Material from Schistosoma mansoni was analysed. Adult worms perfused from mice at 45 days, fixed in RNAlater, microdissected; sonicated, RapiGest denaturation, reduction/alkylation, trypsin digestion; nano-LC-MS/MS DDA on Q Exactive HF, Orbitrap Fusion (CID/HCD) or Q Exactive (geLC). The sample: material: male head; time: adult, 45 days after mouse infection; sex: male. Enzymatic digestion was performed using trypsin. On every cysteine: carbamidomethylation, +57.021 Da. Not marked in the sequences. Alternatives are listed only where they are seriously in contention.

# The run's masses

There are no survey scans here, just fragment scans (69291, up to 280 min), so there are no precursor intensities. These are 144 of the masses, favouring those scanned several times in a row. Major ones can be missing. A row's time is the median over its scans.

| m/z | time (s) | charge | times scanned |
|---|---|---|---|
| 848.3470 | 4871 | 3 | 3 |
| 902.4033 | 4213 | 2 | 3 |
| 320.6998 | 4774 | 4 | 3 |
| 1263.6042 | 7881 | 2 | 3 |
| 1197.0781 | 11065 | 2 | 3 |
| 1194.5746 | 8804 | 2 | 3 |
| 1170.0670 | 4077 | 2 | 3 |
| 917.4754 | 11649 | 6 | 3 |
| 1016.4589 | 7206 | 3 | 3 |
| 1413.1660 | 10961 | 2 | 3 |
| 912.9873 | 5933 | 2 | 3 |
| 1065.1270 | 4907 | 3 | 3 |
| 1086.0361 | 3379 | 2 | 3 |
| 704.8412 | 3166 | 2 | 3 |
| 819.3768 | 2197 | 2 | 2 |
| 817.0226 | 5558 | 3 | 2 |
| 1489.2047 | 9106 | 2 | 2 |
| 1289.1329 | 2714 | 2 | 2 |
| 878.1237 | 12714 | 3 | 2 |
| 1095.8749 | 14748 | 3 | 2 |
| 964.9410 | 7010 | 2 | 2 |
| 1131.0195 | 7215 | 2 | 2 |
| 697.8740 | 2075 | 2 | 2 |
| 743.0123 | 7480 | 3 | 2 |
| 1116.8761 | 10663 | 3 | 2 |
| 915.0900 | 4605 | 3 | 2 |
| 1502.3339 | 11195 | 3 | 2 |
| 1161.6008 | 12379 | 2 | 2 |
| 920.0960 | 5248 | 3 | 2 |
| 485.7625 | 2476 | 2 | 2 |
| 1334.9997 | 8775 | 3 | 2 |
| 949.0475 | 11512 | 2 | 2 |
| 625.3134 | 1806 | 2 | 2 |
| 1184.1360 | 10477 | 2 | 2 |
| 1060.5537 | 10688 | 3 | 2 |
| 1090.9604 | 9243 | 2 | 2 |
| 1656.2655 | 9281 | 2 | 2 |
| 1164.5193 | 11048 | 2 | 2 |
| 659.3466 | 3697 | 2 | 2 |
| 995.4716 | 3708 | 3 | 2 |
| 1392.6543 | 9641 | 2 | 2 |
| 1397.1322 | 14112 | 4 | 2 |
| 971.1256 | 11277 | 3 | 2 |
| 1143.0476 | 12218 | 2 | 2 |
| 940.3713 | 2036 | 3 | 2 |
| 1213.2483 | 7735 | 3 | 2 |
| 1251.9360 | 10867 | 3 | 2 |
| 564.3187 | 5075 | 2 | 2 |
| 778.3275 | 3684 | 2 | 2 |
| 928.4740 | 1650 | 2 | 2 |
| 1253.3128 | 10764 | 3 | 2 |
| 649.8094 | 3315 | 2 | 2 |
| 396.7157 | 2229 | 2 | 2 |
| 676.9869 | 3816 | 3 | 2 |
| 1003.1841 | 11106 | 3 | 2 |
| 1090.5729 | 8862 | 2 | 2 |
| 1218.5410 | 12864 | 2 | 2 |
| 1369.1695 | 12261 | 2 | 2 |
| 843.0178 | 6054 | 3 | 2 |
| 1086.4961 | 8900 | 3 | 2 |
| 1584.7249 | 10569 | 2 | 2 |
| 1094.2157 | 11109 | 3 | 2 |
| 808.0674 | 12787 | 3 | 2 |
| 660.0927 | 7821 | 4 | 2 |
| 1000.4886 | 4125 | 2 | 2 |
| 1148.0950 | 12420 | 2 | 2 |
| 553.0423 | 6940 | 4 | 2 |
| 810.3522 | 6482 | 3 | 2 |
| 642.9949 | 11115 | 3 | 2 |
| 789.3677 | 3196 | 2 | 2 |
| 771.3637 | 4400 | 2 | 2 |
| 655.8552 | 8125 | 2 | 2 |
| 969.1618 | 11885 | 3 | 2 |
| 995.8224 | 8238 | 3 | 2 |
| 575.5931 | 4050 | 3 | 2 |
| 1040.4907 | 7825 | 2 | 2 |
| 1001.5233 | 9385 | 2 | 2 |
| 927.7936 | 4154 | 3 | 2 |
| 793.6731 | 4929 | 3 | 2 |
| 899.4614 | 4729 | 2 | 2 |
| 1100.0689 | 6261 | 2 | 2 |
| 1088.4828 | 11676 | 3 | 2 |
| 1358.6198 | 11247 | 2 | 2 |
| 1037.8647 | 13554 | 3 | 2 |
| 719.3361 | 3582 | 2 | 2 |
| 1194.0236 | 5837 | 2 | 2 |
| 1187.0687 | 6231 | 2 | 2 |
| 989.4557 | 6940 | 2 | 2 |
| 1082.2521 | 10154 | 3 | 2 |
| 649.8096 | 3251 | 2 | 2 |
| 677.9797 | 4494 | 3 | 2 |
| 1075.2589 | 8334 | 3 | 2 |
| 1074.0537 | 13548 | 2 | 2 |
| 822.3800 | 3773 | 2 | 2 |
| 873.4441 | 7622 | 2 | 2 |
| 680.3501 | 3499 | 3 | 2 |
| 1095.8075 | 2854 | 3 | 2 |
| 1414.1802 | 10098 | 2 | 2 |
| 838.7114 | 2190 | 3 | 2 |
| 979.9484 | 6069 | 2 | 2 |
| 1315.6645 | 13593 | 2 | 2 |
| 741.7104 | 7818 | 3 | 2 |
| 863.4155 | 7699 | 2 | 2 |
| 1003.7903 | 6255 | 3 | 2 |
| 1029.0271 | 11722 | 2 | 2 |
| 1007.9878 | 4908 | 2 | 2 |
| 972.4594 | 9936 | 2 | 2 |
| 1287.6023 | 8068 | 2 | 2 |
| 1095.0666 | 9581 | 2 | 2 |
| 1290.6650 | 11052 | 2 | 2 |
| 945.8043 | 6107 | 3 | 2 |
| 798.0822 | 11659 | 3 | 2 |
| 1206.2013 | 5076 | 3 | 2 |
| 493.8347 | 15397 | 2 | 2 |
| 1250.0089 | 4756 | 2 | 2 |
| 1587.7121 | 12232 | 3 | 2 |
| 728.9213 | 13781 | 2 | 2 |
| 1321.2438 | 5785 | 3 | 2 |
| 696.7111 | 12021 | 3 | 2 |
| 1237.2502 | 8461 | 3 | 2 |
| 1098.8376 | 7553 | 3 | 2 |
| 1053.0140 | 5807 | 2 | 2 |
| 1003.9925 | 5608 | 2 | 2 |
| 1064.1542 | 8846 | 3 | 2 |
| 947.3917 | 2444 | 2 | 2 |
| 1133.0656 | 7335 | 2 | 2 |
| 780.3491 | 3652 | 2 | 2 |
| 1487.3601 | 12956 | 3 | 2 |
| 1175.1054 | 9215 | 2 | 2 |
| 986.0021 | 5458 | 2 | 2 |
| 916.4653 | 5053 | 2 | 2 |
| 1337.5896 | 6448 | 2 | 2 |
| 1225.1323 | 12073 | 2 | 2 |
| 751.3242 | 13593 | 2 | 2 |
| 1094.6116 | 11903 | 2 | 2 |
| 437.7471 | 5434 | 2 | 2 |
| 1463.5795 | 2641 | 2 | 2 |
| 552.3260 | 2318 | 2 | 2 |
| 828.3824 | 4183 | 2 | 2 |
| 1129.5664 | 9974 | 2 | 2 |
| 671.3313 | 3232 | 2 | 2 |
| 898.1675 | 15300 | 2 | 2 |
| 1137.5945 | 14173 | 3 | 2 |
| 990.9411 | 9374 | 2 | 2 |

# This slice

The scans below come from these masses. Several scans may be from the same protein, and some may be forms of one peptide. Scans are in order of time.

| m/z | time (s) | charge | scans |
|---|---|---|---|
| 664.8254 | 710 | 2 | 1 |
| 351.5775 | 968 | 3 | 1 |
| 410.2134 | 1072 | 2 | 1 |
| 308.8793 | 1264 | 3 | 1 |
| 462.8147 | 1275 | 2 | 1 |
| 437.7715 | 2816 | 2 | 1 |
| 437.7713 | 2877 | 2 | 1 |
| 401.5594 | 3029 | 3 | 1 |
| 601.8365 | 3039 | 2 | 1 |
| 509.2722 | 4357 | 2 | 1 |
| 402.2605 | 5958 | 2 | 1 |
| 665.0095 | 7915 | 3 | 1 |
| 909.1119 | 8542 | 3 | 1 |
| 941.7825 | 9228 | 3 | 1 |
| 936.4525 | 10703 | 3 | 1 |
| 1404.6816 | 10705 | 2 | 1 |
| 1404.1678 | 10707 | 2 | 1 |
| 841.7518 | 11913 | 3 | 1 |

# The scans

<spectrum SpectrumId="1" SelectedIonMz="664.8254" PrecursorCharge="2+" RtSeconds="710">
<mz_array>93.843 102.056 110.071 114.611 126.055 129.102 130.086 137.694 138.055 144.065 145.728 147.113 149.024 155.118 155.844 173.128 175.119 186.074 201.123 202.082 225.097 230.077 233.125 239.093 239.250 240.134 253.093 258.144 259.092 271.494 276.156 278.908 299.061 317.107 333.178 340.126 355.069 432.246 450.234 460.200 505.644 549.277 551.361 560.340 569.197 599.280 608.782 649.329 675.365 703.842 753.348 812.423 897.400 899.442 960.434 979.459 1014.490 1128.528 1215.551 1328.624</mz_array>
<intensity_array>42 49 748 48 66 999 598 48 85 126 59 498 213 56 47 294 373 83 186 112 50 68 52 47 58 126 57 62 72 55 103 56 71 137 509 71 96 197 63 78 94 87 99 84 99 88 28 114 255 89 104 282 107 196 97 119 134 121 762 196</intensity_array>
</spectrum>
Candidates, best first:
* LSNDSHDKVGEK - 99%
Protein: Putative elongation factor-1 beta,delta (A0A3Q0KBP0)
Annotation:
102.06: imm. E
110.07: imm. H
129.10: y1-H2O
130.09: y1-NH3
147.11: y1
173.13: a2
201.12: b2
202.08: int SN
225.10: int SH
230.08: int ND
253.09: int HD
258.14: y2-H2O
276.16: y2
317.11: int SND
333.18: y3
340.13: int DSH
432.25: y4
450.23: y8^2
560.34: y5
599.28: y11-H2O^2
675.37: y6
812.42: y7
897.40: b8
899.44: y8
979.46: b9-NH3
1014.49: y9
1128.53: y10
1215.55: y11

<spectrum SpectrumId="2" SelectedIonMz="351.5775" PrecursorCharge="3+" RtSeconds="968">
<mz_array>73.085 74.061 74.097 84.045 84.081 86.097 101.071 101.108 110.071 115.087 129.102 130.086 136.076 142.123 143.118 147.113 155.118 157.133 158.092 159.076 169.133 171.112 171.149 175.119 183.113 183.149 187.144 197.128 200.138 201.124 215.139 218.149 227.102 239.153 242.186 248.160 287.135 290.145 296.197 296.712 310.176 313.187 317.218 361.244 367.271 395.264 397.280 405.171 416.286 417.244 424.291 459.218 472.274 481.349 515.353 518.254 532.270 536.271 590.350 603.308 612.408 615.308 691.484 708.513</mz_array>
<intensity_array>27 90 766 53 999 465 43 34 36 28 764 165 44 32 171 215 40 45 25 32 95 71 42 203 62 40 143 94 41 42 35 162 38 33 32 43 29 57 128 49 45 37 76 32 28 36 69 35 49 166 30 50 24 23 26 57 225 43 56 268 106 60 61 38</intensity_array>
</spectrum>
Candidates, best first:
* KALKPVVVAK - 99%
Protein: Putative elongation factor-1 beta,delta (A0A3Q0KBP0)
Annotation:
74.06: y1^2
84.08: imm. K-NH3
86.10: imm. L/I
101.11: a1
129.10: y1-H2O
130.09: y1-NH3
147.11: y1
183.11: b2-NH3
200.14: b2
201.12: y2-NH3
218.15: y2
296.20: b3-NH3
317.22: y3
395.26: int PVVV
416.29: y4
424.29: b4-NH3
515.35: y5
612.41: y6

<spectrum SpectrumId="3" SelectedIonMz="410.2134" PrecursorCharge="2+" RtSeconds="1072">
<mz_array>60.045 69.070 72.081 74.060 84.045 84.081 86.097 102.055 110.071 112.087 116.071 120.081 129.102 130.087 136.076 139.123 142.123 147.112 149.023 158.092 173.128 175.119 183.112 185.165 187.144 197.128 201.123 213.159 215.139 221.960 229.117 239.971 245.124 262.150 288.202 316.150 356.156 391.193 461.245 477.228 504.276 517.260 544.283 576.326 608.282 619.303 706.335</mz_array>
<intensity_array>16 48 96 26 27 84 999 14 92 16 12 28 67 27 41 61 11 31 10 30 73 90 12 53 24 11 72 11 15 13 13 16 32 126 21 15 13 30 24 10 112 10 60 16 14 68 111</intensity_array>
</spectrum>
Candidates, best first:
* ISDLESR - 99%
Protein: Putative elongation factor-1 beta,delta (A0A3Q0KBP0)
Annotation:
60.05: imm. S
84.05: imm. E-H2O
86.10: imm. L/I
102.06: imm. E
112.09: imm. R-NH3
158.09: y1-NH3
173.13: a2
175.12: y1
183.11: b2-H2O
201.12: b2
229.12: int DL
245.12: y2-NH3
262.15: y2
316.15: b3
391.19: y3
504.28: y4
619.30: y5
706.34: y6

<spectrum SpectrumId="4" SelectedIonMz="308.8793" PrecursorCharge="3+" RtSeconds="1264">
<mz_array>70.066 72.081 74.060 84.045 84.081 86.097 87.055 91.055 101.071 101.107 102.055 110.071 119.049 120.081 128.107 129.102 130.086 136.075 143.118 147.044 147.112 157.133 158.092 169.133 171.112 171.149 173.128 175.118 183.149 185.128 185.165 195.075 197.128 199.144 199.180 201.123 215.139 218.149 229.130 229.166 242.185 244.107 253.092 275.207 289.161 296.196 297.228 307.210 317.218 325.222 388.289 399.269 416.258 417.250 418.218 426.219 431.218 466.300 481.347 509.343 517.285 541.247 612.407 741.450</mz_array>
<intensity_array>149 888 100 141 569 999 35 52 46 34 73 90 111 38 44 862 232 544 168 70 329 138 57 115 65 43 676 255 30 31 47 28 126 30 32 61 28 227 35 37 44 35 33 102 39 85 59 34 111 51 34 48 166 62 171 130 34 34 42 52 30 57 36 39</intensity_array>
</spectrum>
Compared with scan 2, the neutral mass is about 128.09 Da lighter. Shared peaks include scan 2's y1, y1^2, y2, y3 and y6.
Candidates, best first:
* ALKPVVVAK - 99%
Protein: Putative elongation factor-1 beta,delta (A0A3Q0KBP0)
Annotation:
70.07: imm. P
72.08: imm. V
74.06: y1^2
84.08: imm. K-NH3
86.10: imm. L/I
101.11: imm. K
129.10: y1-H2O
130.09: y1-NH3
147.11: y1
157.13: a2
185.13: b2
197.13: b4-NH3^2
201.12: y2-NH3
218.15: y2
296.20: b3-NH3
317.22: y3
325.22: int KPV
466.30: int PVVVA
481.35: a5
509.34: b5
612.41: y6

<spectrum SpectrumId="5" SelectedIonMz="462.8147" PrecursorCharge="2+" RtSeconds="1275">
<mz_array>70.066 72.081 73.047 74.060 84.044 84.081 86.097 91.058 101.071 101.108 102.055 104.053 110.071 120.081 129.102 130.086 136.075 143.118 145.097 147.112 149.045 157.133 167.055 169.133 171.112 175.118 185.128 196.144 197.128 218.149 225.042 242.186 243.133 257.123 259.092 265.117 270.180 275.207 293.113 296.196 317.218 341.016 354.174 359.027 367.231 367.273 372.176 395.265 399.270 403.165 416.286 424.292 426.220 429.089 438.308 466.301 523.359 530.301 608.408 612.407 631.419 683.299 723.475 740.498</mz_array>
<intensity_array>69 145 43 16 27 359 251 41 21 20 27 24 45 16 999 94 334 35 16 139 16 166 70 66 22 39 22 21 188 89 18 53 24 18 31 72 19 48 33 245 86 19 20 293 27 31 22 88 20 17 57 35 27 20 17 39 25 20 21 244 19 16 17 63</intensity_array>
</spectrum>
Same neutral mass as scan 4, at another charge and at about the same time. Recurring here: that scan's b2, y1, y2, y3 and y6.
Candidates, best first:
* ALKPVVVAK - 99%
Protein: Putative elongation factor-1 beta,delta (A0A3Q0KBP0)
Annotation:
70.07: imm. P
72.08: imm. V
84.08: imm. K-NH3
86.10: imm. L/I
101.11: imm. K
129.10: y1-H2O
130.09: y1-NH3
147.11: y1
157.13: a2
185.13: b2
197.13: b4-NH3^2
218.15: y2
270.18: int VVA
296.20: b3-NH3
317.22: y3
395.27: int PVVV
416.29: y4
424.29: int KPVV
438.31: int LKPV
466.30: int PVVVA
608.41: b6
612.41: y6
723.48: y7-NH3
740.50: y7

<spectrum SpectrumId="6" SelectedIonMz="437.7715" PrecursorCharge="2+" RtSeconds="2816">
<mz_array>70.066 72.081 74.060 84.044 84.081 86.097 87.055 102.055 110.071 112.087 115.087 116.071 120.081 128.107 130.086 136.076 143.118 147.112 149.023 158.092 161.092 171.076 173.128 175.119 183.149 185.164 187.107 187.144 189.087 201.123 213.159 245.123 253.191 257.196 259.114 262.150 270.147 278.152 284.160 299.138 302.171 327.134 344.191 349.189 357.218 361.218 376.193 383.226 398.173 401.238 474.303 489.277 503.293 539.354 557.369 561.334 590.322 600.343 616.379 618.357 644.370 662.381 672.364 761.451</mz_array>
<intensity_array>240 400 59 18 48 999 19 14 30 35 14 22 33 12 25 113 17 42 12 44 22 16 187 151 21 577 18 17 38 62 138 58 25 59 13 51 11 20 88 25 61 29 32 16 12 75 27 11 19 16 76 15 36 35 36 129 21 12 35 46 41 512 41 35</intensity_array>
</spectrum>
Candidates, best first:
* LVTSLVSR - 99%
Protein: Putative elongation factor-1 beta,delta (A0A3Q0KBP0)
Annotation:
72.08: imm. V
74.06: imm. T
86.10: imm. L/I
112.09: imm. R-NH3
158.09: y1-NH3
161.09: int TS-CO
171.08: int TS-H2O
173.13: int VT-CO
175.12: y1
185.16: a2
187.11: int VS
189.09: int TS
201.12: int VT
213.16: b2
245.12: y2-NH3
262.15: y2
284.16: int TSL-H2O
302.17: int TSL
344.19: y3-NH3
361.22: y3
383.23: b4-H2O
401.24: b4
474.30: y4
561.33: y5
644.37: y6-H2O
662.38: y6
761.45: y7

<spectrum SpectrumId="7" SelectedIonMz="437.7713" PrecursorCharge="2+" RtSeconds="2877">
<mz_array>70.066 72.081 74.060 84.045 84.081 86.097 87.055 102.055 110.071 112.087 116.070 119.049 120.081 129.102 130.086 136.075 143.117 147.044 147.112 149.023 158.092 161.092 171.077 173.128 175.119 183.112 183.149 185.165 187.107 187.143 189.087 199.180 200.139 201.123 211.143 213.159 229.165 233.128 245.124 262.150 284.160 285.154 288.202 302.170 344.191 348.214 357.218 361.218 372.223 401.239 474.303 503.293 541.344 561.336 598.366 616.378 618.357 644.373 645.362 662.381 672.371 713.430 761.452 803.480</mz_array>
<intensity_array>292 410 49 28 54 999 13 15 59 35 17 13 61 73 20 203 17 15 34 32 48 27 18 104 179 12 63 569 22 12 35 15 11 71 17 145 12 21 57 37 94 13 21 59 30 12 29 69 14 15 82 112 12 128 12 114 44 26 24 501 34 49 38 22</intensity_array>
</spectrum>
The same precursor as scan 6. Recurring here: that scan's b4, y1, y2, y3, y4, y5, y6 and y7.
Candidates, best first:
* LVTSLVSR - 99%
Protein: Putative elongation factor-1 beta,delta (A0A3Q0KBP0)
Annotation:
72.08: imm. V
74.06: imm. T
86.10: imm. L/I
112.09: imm. R-NH3
158.09: y1-NH3
161.09: int TS-CO
171.08: int TS-H2O
173.13: int VT-CO
175.12: y1
183.11: int VT-H2O
185.17: a2
187.11: int VS
189.09: int TS
201.12: int VT
213.16: b2
245.12: y2-NH3
262.15: y2
284.16: int TSL-H2O
302.17: int TSL
344.19: y3-NH3
361.22: y3
372.22: y7-H2O^2
401.24: b4
474.30: y4
561.34: y5
644.37: y6-H2O
662.38: y6
761.45: y7

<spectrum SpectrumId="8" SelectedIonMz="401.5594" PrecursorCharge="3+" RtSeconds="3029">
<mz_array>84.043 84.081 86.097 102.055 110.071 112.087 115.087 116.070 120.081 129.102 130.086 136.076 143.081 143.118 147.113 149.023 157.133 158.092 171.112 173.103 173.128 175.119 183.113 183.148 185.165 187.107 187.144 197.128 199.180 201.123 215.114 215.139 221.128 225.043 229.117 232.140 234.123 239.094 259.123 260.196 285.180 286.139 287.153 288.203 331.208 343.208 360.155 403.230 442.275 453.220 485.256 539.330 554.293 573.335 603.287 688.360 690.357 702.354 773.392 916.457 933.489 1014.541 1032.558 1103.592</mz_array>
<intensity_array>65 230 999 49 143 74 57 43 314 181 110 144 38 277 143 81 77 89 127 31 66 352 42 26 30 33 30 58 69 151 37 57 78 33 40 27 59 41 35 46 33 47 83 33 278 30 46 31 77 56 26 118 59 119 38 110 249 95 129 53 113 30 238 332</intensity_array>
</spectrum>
Candidates, best first:
* VAVSRPFDVGR - 99%
Protein: Putative elongation factor-1 beta,delta (A0A3Q0KBP0)
Annotation:
112.09: imm. R-NH3
120.08: imm. F
143.12: a2
158.09: y1-NH3
171.11: b2
175.12: y1
215.11: y2-NH3
232.14: y2
331.21: y3
343.21: int VSR
360.16: int PFD
690.36: y6
916.46: y8-NH3
933.49: y8
1014.54: y9-H2O
1032.56: y9
1103.59: y10

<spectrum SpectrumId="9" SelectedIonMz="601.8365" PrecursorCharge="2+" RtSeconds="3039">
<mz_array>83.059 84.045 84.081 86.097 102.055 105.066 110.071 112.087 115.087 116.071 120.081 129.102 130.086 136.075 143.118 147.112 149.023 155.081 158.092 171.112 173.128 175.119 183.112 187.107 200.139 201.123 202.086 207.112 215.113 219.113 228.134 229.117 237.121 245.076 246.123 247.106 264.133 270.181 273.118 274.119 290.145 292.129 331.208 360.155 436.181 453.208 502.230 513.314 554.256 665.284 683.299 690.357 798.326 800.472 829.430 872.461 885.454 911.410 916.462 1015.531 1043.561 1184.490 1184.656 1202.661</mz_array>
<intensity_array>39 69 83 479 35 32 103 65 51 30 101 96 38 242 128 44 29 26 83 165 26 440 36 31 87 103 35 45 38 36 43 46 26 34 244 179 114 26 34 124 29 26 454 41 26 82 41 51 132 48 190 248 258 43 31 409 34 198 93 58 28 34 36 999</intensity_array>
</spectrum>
The same neutral mass as scan 8, in a different charge state and at about the same time. The peaks in common include scan 8's b2, y1, y3 and y6.
Candidates, best first:
* VAVSRPFDVGR - 99%
Protein: Putative elongation factor-1 beta,delta (A0A3Q0KBP0)
Annotation:
112.09: imm. R-NH3
120.08: imm. F
143.12: a2
158.09: y1-NH3
171.11: b2
175.12: y1
215.11: y2-NH3
270.18: b3
331.21: y3
360.16: int PFD
513.31: b5
690.36: y6
829.43: y7-NH3
872.46: b8
916.46: y8-NH3
1015.53: y9-NH3
1202.66: parent
Apparently also in the isolation window: QYLDETYDR, 2+, precursor 601.77. Ions: y2 290.15, b2 292.13, y3 453.21, y4 554.26, y5 683.30, y6 798.33, y7 911.41

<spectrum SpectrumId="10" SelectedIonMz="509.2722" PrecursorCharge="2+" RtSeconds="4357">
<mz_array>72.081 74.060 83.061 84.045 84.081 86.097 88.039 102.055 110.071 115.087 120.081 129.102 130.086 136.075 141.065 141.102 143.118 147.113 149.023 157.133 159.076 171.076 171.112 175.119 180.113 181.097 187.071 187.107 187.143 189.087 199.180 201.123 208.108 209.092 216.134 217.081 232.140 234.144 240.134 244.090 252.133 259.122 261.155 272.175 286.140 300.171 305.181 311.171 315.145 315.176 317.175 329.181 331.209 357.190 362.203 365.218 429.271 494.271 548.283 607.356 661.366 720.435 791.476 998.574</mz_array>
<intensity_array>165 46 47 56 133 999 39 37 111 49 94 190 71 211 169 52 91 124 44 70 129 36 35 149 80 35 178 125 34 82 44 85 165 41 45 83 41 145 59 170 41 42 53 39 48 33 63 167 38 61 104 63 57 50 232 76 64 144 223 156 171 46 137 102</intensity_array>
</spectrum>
Candidates, best first:
* ADGLLWGASK - 99%
Protein: Putative elongation factor-1 beta,delta (A0A3Q0KBP0)
Annotation:
84.08: imm. K-NH3
86.10: imm. L/I
88.04: imm. D
129.10: y1-H2O
130.09: y1-NH3
147.11: y1
159.08: a2
187.07: b2
216.13: y2-H2O
234.14: y2
244.09: b3
286.14: int DGL
305.18: y3
315.15: int WGA
357.19: int LWG
362.20: y4
548.28: y5
661.37: y6

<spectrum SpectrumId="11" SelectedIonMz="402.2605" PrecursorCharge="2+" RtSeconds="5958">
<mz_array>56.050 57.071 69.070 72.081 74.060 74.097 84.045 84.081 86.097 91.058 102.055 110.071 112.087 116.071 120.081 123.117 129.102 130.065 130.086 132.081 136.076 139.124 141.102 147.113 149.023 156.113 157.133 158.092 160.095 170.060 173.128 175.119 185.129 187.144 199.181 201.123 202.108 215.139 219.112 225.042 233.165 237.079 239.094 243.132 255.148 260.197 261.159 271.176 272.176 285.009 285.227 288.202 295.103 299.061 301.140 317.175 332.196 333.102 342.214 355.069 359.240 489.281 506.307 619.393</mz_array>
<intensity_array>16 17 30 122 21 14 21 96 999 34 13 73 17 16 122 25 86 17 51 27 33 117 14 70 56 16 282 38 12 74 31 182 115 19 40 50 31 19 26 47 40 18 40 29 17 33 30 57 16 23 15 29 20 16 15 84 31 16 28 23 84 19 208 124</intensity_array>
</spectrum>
Candidates, best first:
* ALIFALR - 98%
Protein: PAT complex subunit CCDC47 (A0A5K4ENQ8)
Annotation:
86.10: imm. L/I
112.09: imm. R-NH3
120.08: imm. F
157.13: a2
158.09: y1-NH3
175.12: y1
185.13: b2
219.11: int FA
233.17: int IF-CO
261.16: int IF
271.18: y2-NH3
288.20: y2
332.20: int IFA
342.21: y3-NH3
359.24: y3
489.28: y4-NH3
506.31: y4
619.39: y5

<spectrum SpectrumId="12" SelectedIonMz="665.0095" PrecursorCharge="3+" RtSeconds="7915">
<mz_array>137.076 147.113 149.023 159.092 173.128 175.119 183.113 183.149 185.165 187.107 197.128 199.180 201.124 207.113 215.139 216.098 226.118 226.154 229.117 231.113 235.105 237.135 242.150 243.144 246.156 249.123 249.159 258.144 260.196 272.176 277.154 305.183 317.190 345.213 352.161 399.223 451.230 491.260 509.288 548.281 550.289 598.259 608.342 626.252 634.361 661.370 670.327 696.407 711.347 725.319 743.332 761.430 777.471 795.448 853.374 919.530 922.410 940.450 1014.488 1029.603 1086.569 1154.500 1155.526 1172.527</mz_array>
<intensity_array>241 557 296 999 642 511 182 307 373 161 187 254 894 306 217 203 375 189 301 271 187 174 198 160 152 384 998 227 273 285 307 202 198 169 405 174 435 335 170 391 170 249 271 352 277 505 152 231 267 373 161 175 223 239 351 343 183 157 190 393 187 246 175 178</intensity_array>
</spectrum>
Candidates, best first:
* EFTEHVQSVDIVSFNKL isolated at M+1 - 70%
Protein: Putative elongation factor-1 beta,delta (A0A3Q0KBP0), if the peptide is right
Annotation:
249.12: a2
260.20: y2
509.29: y9-NH3^2
608.34: y5
626.25: b5-H2O
725.32: b6-H2O
743.33: b6
853.37: b7-H2O
1154.50: b10-H2O
1172.53: b10

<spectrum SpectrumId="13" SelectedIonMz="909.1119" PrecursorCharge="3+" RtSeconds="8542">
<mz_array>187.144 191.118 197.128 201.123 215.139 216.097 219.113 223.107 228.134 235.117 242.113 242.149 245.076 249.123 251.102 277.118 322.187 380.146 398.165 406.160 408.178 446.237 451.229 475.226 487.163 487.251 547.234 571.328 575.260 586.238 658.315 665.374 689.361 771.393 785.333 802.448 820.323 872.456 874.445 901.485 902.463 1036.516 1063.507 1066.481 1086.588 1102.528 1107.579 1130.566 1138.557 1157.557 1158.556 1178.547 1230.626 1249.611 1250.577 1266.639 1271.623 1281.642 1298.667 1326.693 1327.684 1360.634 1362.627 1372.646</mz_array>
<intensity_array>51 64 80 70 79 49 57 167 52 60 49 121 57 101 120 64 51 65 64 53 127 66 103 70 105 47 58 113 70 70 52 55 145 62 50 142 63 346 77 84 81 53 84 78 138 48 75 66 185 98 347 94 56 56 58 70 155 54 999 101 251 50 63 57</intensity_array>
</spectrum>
Candidates, best first:
* KLQICCVVEDDKVGTDFLEESIK - 90%
Protein: Putative elongation factor-1 beta,delta (A0A3Q0KBP0)
Annotation:
322.19: b5^2
902.46: b7
1130.57: b9
1138.56: y10
1178.55: y20^2
1360.63: b11

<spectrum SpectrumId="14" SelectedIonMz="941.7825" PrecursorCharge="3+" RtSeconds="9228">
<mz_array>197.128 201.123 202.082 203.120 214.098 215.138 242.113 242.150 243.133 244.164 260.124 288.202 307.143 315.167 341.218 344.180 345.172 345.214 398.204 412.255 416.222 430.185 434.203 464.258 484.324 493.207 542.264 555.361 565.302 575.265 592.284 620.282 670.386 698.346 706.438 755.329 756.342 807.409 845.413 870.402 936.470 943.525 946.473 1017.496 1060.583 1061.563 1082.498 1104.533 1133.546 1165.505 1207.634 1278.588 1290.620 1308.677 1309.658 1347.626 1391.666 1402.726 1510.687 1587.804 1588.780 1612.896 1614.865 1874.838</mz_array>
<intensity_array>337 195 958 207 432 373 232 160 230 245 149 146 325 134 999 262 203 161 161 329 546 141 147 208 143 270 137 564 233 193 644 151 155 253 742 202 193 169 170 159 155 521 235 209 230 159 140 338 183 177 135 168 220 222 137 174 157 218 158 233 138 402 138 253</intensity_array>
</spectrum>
Candidates, best first:
* SNITLEVKPWDDEVNM[Oxidation]EELTSMVK - 90%
Protein: Putative elongation factor-1 beta,delta (A0A3Q0KBP0)
Annotation:
202.08: b2
315.17: b3
398.20: b4-H2O
416.22: b4
464.26: y4
542.26: y9^2
565.30: y5
936.47: y8
1133.55: y10-CH4SO
1278.59: y11-H2O
1510.69: b13-NH3

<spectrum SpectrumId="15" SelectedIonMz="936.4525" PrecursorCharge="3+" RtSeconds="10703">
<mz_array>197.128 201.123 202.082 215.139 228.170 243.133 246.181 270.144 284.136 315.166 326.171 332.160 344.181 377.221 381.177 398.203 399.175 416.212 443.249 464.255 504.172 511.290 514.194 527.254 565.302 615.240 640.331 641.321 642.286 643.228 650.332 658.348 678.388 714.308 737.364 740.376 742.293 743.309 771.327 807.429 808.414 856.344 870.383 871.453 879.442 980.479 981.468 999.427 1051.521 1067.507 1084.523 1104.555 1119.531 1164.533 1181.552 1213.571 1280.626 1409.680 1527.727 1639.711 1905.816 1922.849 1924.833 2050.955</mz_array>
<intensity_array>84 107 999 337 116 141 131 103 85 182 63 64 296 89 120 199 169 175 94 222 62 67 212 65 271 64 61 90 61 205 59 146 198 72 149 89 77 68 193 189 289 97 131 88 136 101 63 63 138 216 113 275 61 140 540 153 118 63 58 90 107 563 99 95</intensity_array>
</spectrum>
Against scan 14, the neutral mass is about 15.99 Da lighter. Shared peaks include scan 14's b2, b3, b4, y4 and y5.
Candidates, best first:
* SNITLEVKPWDDEVNMEELTSMVK - 99%
Protein: Putative elongation factor-1 beta,delta (A0A3Q0KBP0)
Annotation:
197.13: int IT-H2O
202.08: b2
215.14: int IT
228.17: y2-H2O
243.13: int LE
246.18: y2
315.17: b3
326.17: int TLE-H2O
344.18: int TLE
377.22: y3
398.20: b4-H2O
416.21: b4
443.25: b8^2
464.26: y4
504.17: int NMEE
511.29: b5-H2O
514.19: int PWDD
565.30: y5
640.33: b6-H2O
641.32: b6-NH3
658.35: b6
678.39: y6
740.38: b7-NH3
807.43: y7
1067.51: y9
1164.53: y10-NH3
1181.55: y10
1280.63: y11
1409.68: y12
1527.73: b13
1639.71: y14
1905.82: y16-NH3
1922.85: y16
2050.96: y17

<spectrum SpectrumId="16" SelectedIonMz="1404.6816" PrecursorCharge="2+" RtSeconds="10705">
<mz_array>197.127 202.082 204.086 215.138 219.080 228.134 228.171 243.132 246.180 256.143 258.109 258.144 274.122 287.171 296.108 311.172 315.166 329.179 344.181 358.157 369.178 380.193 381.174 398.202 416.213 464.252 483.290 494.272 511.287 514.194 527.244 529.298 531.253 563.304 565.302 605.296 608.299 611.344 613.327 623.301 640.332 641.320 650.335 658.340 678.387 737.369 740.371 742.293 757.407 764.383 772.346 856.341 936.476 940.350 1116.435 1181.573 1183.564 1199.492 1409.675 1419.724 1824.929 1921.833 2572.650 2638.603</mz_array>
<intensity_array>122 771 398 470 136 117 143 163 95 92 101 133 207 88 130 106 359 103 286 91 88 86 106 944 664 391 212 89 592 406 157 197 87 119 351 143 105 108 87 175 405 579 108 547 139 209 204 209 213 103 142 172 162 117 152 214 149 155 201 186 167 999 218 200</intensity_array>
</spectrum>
Candidates, best first:
* SNITLEVKPWDDEVNMEELTSMVK isolated at M+1 - 99%
Protein: Putative elongation factor-1 beta,delta (A0A3Q0KBP0)
Annotation:
197.13: int IT-H2O
202.08: b2
215.14: int IT
219.08: int SM
228.13: int NI
228.17: y2-H2O
243.13: int LE
246.18: y2
287.17: a3
311.17: int NIT-H2O
315.17: b3
329.18: int NIT
344.18: int TLE
398.20: b4-H2O
416.21: b4
464.25: y4
511.29: b5-H2O
514.19: int PWDD
529.30: b5
565.30: y5
640.33: b6-H2O
641.32: b6-NH3
658.34: b6
678.39: y6
740.37: b7-NH3
757.41: b7
936.48: y8
1181.57: y10
1409.68: y12

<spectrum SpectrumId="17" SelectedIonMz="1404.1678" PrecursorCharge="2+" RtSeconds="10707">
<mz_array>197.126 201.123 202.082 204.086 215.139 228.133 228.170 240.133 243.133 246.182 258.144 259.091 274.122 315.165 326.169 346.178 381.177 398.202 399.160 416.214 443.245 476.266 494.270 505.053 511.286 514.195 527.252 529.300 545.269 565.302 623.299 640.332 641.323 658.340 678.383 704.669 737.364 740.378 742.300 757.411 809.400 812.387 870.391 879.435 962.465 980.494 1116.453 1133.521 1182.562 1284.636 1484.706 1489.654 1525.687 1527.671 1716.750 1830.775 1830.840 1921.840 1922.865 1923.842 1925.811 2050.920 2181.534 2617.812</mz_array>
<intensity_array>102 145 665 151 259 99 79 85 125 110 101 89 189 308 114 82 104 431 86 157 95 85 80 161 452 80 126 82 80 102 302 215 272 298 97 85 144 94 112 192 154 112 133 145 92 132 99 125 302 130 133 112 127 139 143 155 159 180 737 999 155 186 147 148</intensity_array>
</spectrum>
The same neutral mass as scan 15, in a different charge state and at about the same time. Shared peaks include that scan's b3, b4, b6, y2, y5, y6, y16 and y17.
Candidates, best first:
* SNITLEVKPWDDEVNMEELTSMVK - 90%
Protein: Putative elongation factor-1 beta,delta (A0A3Q0KBP0)
Annotation:
202.08: b2
228.17: y2-H2O
246.18: y2
315.17: b3
398.20: b4-H2O
416.21: b4
511.29: b5-H2O
514.20: int PWDD
529.30: b5
565.30: y5
640.33: b6-H2O
641.32: b6-NH3
658.34: b6
678.38: y6
740.38: b7-NH3
742.30: int PWDDEV
757.41: b7
1922.87: y16
2050.92: y17

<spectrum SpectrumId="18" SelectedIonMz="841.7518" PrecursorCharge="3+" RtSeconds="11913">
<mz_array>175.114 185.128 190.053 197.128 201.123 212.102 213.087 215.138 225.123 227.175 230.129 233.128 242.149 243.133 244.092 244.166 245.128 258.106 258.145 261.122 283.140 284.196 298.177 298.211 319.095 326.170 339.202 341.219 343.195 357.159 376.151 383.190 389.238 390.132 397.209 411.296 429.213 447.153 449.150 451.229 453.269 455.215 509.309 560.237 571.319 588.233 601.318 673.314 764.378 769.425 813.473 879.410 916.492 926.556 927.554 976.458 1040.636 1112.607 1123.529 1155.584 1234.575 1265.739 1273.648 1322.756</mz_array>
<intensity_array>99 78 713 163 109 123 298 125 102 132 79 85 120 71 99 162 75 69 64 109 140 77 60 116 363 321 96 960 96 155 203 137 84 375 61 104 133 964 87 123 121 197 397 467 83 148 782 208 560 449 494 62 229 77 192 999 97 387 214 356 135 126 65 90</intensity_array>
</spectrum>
Candidates, best first:
* [Acetyl]-M[Oxidation]EAGLLVSAQTLQFPDYPDIEK - 99%
Protein: Putative elongation factor-1 beta,delta (A0A3Q0KBP0)
Annotation:
190.05: b1
197.13: int TL-H2O
213.09: int PD
215.14: int TL
225.12: int IE-H2O
227.18: int LL
233.13: int YP-CO
242.15: int LQ
243.13: int IE
245.13: int FP
258.11: int EAG
258.15: y2-H2O
261.12: int YP
284.20: int GLL
319.10: b2
326.17: int PDI
343.20: int QTL
376.15: int PDY
389.24: y3
390.13: b3
447.15: b4
455.22: int PDIE
560.24: b5
588.23: int PDYPD
601.32: y5
673.31: b6
764.38: y6
879.41: y7
976.46: y8
1123.53: y9

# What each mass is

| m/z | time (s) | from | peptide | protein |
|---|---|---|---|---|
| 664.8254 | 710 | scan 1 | LSNDSHDKVGEK | Putative elongation factor-1 beta,delta (A0A3Q0KBP0) |
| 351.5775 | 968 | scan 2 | KALKPVVVAK | Putative elongation factor-1 beta,delta (A0A3Q0KBP0) |
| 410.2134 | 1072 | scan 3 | ISDLESR | Putative elongation factor-1 beta,delta (A0A3Q0KBP0) |
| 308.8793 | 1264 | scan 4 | ALKPVVVAK | Putative elongation factor-1 beta,delta (A0A3Q0KBP0) |
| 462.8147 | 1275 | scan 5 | ALKPVVVAK | Putative elongation factor-1 beta,delta (A0A3Q0KBP0) |
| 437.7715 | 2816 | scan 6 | LVTSLVSR | Putative elongation factor-1 beta,delta (A0A3Q0KBP0) |
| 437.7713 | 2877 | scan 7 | LVTSLVSR | Putative elongation factor-1 beta,delta (A0A3Q0KBP0) |
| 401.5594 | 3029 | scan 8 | VAVSRPFDVGR | Putative elongation factor-1 beta,delta (A0A3Q0KBP0) |
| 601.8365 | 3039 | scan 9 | VAVSRPFDVGR | Putative elongation factor-1 beta,delta (A0A3Q0KBP0) |
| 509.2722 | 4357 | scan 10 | ADGLLWGASK | Putative elongation factor-1 beta,delta (A0A3Q0KBP0) |
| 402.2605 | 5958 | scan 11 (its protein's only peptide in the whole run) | ALIFALR | PAT complex subunit CCDC47 (A0A5K4ENQ8) (rests on one peptide) |
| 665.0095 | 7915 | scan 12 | EFTEHVQSVDIVSFNKL isolated at M+1 (uncertain) | Putative elongation factor-1 beta,delta (A0A3Q0KBP0), if the peptide is right |
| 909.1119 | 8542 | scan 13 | KLQICCVVEDDKVGTDFLEESIK | Putative elongation factor-1 beta,delta (A0A3Q0KBP0) |
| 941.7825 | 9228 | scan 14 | SNITLEVKPWDDEVNM[Oxidation]EELTSMVK | Putative elongation factor-1 beta,delta (A0A3Q0KBP0) |
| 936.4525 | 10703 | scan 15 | SNITLEVKPWDDEVNMEELTSMVK | Putative elongation factor-1 beta,delta (A0A3Q0KBP0) |
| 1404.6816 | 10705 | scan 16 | SNITLEVKPWDDEVNMEELTSMVK isolated at M+1 | Putative elongation factor-1 beta,delta (A0A3Q0KBP0) |
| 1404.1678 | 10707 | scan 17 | SNITLEVKPWDDEVNMEELTSMVK | Putative elongation factor-1 beta,delta (A0A3Q0KBP0) |
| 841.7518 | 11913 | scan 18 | [Acetyl]-M[Oxidation]EAGLLVSAQTLQFPDYPDIEK | Putative elongation factor-1 beta,delta (A0A3Q0KBP0) |

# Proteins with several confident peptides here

- Scans 1, 2, 3, 4, 5, 6, 7, 8, 9, 10, 13, 14, 15, 16, 17 and 18: 10 peptides of Putative elongation factor-1 beta,delta (A0A3Q0KBP0). These scans cover residues 1-22, 63-73, 80-94, 100-111, 144-177, 181-190 and 200-222 of its 239 residues. Scan 12 may belong here too.